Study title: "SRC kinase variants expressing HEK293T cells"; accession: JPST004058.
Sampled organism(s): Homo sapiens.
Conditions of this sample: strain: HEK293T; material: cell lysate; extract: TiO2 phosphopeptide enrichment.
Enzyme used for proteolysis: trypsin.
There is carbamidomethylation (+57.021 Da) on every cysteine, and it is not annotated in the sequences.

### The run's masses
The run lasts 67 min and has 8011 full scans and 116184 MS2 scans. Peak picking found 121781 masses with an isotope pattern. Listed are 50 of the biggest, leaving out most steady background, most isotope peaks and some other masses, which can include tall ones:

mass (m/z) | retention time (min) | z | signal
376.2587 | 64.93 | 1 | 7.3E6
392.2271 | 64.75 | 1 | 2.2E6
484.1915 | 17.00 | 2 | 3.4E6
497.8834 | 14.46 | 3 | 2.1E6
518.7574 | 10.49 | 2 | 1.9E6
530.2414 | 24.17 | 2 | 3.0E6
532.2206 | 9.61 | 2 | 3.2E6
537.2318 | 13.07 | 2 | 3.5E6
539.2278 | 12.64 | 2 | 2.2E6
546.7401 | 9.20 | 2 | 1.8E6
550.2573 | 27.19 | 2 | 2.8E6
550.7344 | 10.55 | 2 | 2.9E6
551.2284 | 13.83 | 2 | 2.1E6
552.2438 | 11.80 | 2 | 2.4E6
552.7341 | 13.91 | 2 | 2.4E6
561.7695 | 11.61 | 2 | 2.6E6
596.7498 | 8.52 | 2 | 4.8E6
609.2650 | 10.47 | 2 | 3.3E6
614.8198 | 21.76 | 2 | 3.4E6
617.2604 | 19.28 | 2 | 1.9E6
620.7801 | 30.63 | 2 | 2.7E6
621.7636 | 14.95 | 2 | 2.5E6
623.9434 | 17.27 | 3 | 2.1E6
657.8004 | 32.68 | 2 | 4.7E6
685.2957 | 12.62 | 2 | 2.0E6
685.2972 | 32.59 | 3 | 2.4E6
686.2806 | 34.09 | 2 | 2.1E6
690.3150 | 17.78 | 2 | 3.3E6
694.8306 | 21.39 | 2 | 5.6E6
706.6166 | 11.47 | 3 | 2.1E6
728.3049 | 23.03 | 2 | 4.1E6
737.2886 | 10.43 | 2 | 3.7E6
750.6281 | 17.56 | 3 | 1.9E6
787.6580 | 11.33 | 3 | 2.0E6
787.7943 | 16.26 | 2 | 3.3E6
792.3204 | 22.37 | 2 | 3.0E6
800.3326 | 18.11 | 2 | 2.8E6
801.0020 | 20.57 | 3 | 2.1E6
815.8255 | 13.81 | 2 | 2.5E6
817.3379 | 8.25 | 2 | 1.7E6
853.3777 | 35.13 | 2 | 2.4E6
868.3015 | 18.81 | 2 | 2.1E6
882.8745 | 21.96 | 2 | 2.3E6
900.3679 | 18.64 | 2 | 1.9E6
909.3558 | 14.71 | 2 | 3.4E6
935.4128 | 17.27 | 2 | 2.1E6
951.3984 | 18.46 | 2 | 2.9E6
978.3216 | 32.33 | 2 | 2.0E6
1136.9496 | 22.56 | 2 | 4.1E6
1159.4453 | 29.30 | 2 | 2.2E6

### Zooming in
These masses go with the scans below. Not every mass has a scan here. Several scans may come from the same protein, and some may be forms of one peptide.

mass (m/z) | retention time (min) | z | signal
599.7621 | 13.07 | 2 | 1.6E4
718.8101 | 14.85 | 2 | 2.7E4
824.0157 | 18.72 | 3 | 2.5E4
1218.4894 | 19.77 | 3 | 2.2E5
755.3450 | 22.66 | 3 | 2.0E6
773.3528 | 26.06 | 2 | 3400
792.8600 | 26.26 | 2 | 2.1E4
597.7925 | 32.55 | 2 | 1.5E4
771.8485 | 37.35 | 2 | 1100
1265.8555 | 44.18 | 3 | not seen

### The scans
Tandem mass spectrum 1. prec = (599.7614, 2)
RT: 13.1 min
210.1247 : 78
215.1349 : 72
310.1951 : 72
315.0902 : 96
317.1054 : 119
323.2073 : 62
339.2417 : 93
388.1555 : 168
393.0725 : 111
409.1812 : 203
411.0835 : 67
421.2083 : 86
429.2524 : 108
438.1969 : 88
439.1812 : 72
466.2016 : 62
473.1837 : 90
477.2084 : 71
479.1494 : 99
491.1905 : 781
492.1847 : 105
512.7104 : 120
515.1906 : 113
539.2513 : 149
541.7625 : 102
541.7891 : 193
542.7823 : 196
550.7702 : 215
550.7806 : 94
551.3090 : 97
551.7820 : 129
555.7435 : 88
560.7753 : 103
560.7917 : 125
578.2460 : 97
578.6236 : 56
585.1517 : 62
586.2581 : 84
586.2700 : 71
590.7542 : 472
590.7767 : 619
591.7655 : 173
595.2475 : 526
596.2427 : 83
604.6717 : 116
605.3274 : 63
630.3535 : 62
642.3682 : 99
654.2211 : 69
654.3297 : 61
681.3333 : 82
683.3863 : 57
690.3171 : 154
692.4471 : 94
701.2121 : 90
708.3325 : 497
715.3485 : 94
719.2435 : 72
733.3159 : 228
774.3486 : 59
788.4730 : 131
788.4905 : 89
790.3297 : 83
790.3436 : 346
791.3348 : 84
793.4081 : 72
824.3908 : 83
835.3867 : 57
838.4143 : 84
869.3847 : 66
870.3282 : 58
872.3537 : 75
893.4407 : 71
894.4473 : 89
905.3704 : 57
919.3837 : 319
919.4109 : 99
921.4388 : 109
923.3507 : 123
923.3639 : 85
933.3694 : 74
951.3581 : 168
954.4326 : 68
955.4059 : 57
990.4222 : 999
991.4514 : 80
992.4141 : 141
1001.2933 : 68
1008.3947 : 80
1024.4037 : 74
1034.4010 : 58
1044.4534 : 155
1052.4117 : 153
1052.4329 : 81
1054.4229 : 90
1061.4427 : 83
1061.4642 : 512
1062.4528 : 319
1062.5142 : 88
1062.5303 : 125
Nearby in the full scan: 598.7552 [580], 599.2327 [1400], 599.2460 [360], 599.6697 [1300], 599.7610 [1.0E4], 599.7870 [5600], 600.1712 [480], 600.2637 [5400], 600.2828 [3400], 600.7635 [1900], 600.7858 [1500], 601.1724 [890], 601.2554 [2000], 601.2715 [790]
Fragment matches:
491.19,y3
733.32,y5
790.34,y6
919.38,y7
990.42,y8
1061.46,y9
409.18,b4
466.20,b5
595.25,b6
708.33,b7
951.36,b8
1052.41,b9
473.18,y3-H2O
586.26,y4-H2O
690.32,b7-H2O
1034.40,b9-H2O
923.36,a8
550.77,precursor-H3PO4^2
590.75,precursor-H2O^2
Interpretation: HAAEGEIY[Phospho]TK
Match confidence: 0.99
From: Exocyst complex component 6 (EXOC6, Q8TAG9)

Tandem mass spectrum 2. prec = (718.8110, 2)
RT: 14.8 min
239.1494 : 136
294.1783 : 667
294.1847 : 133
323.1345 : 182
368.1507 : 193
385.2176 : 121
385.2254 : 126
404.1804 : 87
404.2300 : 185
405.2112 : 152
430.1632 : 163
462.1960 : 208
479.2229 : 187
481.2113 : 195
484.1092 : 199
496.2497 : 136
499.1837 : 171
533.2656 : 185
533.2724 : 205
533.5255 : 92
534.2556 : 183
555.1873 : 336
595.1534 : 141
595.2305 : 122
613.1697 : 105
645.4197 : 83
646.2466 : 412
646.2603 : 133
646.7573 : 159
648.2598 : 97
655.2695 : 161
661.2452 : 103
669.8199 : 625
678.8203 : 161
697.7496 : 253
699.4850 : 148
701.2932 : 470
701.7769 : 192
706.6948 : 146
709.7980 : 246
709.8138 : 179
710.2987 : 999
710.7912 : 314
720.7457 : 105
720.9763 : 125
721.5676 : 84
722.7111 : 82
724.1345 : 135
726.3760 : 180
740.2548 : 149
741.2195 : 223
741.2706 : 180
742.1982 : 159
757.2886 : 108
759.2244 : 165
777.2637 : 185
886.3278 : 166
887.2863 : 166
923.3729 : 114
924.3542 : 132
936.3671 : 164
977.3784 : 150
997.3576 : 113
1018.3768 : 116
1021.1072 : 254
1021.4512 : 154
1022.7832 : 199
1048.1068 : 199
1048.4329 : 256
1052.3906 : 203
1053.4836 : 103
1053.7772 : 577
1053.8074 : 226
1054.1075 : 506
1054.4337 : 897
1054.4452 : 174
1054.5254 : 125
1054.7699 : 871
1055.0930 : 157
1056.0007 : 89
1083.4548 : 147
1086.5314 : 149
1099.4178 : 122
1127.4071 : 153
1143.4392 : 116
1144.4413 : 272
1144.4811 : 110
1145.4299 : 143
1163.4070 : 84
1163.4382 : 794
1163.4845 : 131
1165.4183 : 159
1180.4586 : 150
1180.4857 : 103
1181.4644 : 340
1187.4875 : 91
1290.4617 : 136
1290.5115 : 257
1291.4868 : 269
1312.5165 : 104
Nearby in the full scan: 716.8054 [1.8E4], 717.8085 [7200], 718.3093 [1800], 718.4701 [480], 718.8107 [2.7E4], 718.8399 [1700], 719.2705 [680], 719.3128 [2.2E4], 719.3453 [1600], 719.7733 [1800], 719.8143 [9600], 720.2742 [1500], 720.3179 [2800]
Fragment matches:
294.18,y2
923.37,y6
1052.39,y7
1180.46,y8
385.22,b3
757.29,b5
886.33,b6
1143.44,b8
1290.51,b9
404.23,y3-H2O
405.21,y3-NH3
533.27,y4-H2O
534.26,y4-NH3
1163.44,y8-NH3
1291.49,y9-NH3
646.25,y9-NH3^2
239.15,b2-H2O
496.25,b4-H2O
740.25,b5-NH3
997.36,b7-H2O
499.18,b7-H2O^2
669.82,precursor-H3PO4^2
709.80,precursor-H2O^2
710.30,precursor-NH3^2
Interpretation: KQQEY[Phospho]EEQFK
Match confidence: 0.99
From: PSME3-interacting protein (PSME3IP1, Q9GZU8)

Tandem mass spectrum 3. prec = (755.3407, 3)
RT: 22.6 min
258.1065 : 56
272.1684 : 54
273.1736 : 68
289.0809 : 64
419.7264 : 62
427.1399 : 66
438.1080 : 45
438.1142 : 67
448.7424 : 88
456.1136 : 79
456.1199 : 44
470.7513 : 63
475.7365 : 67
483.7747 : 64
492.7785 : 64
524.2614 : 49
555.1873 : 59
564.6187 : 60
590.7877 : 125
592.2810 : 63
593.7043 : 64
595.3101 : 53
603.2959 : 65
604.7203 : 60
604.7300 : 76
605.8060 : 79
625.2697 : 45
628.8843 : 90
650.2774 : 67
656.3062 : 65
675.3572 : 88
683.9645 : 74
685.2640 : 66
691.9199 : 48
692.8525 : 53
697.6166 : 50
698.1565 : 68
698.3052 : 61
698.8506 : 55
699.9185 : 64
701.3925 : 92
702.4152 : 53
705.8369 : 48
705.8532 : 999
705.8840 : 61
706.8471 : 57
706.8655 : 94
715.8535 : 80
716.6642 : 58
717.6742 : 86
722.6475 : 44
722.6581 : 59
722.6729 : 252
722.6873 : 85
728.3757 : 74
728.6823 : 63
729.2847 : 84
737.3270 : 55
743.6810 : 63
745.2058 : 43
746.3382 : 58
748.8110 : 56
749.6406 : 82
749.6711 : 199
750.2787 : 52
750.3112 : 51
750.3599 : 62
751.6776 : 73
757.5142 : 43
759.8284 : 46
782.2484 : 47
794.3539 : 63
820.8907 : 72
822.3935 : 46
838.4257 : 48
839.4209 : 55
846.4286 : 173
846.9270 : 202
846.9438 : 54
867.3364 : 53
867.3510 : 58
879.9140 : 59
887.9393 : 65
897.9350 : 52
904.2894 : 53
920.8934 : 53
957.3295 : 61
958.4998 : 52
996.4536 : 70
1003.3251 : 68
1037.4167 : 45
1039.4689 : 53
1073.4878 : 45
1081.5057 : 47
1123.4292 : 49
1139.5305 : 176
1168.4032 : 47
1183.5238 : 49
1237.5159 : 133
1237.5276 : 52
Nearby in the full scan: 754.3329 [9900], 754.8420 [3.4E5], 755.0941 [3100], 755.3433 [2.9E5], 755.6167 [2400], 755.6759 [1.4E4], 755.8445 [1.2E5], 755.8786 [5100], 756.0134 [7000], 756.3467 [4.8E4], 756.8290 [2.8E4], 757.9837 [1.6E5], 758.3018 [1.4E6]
Fragment matches:
272.17,y2
701.39,y6
419.73,y7^2
897.94,y16^2
957.33,b8
685.26,b12^2
867.34,b16-H2O^2
996.45,b19-H3PO4^2
722.67,precursor-H3PO4^3
749.67,precursor-NH3^3
Interpretation: TNSS[Phospho]DSERSPDLGHSTQIPR
Match confidence: 0.45
Close rivals: TNS[Phospho]SDSERSPDLGHSTQIPR [0.25]; T[Phospho]NSSDSERSPDLGHSTQIPR [0.20]
Too few site-determining ions to place the modification firmly.
From: Phosphofurin acidic cluster sorting protein 1 (PACS1, Q6VY07)

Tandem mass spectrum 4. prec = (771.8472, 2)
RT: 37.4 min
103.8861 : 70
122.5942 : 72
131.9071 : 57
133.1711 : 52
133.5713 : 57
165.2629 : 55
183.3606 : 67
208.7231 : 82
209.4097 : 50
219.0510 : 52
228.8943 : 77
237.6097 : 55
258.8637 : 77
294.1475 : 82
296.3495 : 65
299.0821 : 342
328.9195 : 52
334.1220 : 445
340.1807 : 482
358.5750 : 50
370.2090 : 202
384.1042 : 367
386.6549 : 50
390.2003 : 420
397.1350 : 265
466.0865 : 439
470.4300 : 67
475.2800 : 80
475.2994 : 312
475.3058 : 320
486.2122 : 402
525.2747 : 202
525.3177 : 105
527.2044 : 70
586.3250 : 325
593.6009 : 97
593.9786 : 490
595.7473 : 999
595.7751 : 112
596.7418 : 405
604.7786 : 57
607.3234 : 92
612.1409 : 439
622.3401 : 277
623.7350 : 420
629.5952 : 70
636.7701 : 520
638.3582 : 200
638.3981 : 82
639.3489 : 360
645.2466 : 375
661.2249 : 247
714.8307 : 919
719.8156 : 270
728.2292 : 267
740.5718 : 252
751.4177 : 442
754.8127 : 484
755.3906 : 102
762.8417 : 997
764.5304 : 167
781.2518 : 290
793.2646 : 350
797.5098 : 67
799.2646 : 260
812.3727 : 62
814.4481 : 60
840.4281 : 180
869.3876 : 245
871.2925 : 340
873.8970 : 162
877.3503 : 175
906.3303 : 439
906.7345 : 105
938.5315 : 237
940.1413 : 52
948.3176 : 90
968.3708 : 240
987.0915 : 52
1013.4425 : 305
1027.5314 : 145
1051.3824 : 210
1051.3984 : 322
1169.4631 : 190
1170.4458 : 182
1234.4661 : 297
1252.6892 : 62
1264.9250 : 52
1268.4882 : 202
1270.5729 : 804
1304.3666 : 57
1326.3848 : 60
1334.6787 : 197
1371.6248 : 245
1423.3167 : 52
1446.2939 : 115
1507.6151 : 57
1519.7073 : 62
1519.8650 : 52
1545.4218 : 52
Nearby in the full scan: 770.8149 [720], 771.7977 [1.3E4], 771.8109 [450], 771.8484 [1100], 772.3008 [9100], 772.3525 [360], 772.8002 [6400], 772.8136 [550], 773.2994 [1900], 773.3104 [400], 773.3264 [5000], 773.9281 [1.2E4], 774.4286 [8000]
Fragment matches:
475.28,y4
638.36,y5
1027.53,y8
1270.57,y9
1371.62,y10
714.83,y11^2
1169.46,b9
1051.38,b8-NH3
762.84,precursor-H2O^2
Interpretation: NGTY[Phospho]EFLYTVQK
Match confidence: 0.98
From: Tripartite motif-containing protein 2 (TRIM2, Q9C040)

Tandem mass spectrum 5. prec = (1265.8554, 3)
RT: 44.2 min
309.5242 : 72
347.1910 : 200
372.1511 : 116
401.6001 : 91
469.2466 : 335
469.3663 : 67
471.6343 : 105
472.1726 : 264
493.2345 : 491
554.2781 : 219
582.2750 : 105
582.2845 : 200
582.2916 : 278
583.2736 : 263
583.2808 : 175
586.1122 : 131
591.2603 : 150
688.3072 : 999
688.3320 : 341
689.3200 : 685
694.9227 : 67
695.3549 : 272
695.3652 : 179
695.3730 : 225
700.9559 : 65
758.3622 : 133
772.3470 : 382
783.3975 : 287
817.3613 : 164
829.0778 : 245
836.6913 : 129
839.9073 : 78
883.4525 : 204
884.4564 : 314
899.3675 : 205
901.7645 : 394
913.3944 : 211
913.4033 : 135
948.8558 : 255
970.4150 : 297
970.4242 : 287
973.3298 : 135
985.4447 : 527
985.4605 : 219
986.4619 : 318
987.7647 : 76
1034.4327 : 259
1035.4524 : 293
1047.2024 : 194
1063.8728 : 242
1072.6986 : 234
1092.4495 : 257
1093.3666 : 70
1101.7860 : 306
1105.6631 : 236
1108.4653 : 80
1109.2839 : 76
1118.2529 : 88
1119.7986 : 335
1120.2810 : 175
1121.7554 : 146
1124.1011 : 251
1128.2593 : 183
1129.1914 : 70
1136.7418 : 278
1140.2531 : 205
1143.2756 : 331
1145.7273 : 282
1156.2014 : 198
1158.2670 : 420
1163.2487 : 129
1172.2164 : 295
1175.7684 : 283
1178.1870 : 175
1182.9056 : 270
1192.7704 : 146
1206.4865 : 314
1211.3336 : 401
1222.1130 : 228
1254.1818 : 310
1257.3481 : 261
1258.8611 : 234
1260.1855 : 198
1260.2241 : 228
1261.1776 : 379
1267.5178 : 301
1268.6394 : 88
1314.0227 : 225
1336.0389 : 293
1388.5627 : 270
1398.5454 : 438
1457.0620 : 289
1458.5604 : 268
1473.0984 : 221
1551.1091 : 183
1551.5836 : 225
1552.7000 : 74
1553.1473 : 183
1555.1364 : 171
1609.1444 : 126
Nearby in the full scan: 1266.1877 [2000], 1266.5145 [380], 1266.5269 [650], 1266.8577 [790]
Fragment matches:
347.19,y3
591.26,y5
688.31,y6
817.36,y7
985.44,y9
493.23,y9^2
913.39,y18^2
970.42,y20^2
1034.43,y21^2
1457.06,y27^2
1551.11,y29^2
582.28,b5
695.37,b6
883.45,b8
1108.47,b9-H2O
1260.19,precursor-NH3^3
Interpretation: [Gln->pyro-Glu]-QLEDILSTY[Phospho]CVDNNQGGPGEDGAQGEPAEPEDAEK
Match confidence: 0.90
From: Alpha-taxilin (TXLNA, P40222)

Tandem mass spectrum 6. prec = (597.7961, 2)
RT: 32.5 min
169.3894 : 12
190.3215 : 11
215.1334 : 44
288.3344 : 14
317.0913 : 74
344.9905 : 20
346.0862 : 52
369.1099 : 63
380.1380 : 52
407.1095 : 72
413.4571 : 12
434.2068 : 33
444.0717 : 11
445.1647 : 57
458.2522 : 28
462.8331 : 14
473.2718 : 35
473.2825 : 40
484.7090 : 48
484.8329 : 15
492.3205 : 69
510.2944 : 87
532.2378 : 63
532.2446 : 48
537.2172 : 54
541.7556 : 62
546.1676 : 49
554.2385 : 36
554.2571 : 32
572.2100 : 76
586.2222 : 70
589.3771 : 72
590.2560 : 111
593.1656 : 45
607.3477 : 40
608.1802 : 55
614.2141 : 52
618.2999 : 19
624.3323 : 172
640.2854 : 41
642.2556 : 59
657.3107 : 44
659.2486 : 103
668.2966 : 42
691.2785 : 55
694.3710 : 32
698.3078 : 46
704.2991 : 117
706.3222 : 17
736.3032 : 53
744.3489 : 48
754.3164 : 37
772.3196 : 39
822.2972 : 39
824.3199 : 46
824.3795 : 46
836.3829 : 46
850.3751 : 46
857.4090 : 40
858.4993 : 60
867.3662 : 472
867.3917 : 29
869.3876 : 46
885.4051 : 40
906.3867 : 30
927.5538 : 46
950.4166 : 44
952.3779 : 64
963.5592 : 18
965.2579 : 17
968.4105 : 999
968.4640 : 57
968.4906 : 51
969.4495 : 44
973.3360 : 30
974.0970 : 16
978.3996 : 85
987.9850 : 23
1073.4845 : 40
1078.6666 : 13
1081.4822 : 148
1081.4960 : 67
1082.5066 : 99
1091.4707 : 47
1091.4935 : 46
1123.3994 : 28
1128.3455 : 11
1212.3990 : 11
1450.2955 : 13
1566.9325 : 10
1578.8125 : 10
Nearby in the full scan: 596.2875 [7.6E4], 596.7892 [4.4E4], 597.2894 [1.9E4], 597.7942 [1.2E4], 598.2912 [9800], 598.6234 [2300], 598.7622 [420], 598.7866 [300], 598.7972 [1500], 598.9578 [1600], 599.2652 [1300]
Fragment matches:
510.29,y4
624.33,y5
867.37,y6
968.41,y7
484.71,y7^2
1081.50,y8
772.32,b6
885.41,b7
950.42,y7-H2O
532.24,y8-H2O^2
754.32,b6-H2O
867.39,b7-H2O
857.41,a7
572.21,int. LTY[Phospho]N
Interpretation: LLTY[Phospho]NSLYK
Match confidence: 0.95
From: Helicase MOV-10 (MOV10, Q9HCE1)

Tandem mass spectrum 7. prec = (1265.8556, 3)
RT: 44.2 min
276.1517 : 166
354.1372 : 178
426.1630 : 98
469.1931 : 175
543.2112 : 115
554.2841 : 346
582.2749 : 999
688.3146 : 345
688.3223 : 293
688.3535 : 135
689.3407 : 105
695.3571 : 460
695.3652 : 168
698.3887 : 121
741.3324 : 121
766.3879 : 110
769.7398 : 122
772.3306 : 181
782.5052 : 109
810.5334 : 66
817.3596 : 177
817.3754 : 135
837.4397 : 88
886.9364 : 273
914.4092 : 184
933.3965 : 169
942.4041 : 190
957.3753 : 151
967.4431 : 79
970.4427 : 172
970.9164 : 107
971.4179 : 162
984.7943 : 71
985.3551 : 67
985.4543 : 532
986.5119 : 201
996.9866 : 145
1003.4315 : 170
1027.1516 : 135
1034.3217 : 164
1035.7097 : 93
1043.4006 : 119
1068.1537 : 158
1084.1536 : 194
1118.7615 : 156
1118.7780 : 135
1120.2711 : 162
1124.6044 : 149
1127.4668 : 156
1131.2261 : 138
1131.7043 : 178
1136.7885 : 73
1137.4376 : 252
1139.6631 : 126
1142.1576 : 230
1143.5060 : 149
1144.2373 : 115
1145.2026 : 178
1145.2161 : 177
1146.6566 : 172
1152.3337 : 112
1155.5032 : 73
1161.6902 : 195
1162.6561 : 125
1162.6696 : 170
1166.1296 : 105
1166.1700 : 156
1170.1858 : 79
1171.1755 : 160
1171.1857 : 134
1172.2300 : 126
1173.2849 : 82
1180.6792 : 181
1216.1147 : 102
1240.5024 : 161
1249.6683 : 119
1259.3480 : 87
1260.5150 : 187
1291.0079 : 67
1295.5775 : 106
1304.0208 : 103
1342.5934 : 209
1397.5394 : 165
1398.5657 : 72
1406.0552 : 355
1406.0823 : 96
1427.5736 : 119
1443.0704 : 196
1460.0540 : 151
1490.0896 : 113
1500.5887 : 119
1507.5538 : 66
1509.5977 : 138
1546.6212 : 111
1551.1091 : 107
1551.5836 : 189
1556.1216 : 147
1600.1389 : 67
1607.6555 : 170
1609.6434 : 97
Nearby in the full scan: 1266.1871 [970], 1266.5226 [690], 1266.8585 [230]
Same precursor as scan 5 and at about the same time. Recurring here: scan 5's b5, b6, y6, y7, y9 and y29^2.
Fragment matches:
276.15,y2
688.31,y6
817.36,y7
985.45,y9
1551.11,y29^2
1607.66,y30^2
469.19,b4
582.27,b5
695.36,b6
1500.59,b12
967.44,y9-H2O
933.40,y19-NH3^2
554.28,a5
Interpretation: [Gln->pyro-Glu]-QLEDILSTY[Phospho]CVDNNQGGPGEDGAQGEPAEPEDAEK
Match confidence: 0.55
From: Alpha-taxilin (TXLNA, P40222), if the peptide is right

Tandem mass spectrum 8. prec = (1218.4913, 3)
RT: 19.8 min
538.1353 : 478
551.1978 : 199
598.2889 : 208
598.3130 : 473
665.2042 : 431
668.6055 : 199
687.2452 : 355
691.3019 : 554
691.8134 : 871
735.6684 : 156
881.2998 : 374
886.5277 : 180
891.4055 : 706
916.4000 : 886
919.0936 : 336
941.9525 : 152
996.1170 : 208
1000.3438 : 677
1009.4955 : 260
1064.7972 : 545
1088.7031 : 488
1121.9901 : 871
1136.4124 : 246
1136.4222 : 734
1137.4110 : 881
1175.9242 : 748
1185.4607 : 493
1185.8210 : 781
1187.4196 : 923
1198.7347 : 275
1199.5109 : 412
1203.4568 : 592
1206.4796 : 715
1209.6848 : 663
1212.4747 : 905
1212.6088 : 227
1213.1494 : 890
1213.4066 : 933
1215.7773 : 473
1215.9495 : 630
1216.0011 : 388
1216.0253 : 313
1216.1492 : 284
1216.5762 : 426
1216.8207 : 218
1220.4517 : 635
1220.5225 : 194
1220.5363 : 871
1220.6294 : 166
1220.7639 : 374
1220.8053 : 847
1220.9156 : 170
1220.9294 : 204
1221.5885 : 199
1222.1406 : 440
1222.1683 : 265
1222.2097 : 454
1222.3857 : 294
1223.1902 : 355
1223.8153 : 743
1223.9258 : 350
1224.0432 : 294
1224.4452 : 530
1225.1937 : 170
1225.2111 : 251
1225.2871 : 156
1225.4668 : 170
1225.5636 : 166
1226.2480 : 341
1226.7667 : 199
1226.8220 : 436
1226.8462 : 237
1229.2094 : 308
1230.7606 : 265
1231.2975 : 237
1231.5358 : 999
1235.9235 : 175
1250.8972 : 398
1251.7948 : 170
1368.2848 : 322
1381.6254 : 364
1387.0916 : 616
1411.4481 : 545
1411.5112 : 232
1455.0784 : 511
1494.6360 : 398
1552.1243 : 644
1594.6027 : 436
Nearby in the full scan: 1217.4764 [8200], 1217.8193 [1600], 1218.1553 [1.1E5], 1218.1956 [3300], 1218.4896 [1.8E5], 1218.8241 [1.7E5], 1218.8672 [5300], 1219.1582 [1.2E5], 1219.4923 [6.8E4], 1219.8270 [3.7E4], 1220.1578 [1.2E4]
Fragment matches: -
Interpretation: no reliable match

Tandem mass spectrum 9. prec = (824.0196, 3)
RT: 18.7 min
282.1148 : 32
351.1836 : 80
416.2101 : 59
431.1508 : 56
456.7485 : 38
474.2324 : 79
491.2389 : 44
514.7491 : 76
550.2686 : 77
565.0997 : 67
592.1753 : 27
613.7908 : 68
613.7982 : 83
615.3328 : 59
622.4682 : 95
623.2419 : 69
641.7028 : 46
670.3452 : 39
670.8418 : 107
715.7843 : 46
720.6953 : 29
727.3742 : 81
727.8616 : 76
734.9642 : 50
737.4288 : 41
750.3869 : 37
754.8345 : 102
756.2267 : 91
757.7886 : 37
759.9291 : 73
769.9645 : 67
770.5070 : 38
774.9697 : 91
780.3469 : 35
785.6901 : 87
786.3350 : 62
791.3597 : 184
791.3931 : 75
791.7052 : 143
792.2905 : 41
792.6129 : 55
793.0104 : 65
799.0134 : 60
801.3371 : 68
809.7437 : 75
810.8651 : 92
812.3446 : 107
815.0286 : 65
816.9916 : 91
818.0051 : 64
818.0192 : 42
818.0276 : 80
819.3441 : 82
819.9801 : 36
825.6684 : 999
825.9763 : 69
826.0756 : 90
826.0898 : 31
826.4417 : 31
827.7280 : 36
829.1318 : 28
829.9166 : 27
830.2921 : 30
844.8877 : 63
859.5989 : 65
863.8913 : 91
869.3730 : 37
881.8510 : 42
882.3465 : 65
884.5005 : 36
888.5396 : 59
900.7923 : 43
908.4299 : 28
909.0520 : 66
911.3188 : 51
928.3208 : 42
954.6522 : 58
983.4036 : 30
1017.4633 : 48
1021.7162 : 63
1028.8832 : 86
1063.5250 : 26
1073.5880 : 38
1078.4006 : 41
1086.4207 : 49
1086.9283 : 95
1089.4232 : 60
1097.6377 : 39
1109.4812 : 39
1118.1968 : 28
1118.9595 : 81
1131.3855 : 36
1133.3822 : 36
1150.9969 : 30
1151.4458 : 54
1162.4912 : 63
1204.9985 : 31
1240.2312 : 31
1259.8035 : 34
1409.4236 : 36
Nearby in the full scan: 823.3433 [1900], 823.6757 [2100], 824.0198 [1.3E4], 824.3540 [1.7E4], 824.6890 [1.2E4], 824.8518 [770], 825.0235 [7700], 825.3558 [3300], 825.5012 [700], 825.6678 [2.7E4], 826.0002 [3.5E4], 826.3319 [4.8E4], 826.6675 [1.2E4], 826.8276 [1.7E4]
Fragment matches: -
Interpretation: unassigned

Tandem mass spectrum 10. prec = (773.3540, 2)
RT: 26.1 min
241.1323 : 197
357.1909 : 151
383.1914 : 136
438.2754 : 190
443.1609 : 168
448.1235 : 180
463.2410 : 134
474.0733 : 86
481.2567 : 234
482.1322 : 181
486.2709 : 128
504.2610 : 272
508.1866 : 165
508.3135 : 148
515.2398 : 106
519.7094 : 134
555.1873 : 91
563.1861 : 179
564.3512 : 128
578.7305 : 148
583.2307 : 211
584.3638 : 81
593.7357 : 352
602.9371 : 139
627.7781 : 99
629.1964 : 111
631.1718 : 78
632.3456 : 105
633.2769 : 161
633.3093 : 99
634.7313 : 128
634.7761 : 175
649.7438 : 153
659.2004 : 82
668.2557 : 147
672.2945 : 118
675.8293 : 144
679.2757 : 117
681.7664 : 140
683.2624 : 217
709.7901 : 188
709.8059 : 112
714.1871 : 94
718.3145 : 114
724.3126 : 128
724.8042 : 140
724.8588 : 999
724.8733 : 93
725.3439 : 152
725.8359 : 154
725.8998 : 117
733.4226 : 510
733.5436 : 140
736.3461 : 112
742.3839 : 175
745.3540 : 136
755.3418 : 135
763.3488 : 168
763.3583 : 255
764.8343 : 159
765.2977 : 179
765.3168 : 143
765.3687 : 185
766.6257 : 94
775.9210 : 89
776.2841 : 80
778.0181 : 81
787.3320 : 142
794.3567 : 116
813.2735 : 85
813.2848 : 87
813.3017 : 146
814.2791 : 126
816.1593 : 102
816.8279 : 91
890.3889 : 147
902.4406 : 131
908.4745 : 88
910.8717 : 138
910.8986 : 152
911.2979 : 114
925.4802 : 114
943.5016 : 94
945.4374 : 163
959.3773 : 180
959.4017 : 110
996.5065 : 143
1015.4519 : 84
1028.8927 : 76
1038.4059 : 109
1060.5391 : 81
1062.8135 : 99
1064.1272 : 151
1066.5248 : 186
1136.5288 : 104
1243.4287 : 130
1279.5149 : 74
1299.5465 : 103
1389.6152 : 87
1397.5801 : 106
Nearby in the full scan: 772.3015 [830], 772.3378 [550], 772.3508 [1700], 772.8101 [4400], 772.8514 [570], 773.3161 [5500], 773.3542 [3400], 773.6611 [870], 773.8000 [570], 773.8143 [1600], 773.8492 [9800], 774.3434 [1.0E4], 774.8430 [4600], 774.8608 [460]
Fragment matches:
508.31,y4
733.42,y6
813.28,b7
1038.41,b9
519.71,b9^2
672.29,y11-NH3^2
764.83,precursor-NH3^2
Interpretation: KGPDGY[Phospho]DPQFITK
Match confidence: 0.60
From: Helicase MOV-10 (MOV10, Q9HCE1), if the peptide is right

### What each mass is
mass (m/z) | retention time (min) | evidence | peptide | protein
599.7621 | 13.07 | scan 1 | HAAEGEIY[Phospho]TK | EXOC6
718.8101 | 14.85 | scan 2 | KQQEY[Phospho]EEQFK | PSME3IP1
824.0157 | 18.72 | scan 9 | unlabelled | -
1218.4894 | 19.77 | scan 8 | unlabelled | -
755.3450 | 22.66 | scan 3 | TNSS[Phospho]DSERSPDLGHSTQIPR (site uncertain) | PACS1
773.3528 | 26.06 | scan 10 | KGPDGY[Phospho]DPQFITK (uncertain) | MOV10, if the peptide is right
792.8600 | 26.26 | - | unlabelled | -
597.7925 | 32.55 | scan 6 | LLTY[Phospho]NSLYK | MOV10
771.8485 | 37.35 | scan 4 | NGTY[Phospho]EFLYTVQK | TRIM2
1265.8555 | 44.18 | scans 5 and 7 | [Gln->pyro-Glu]-QLEDILSTY[Phospho]CVDNNQGGPGEDGAQGEPAEPEDAEK | TXLNA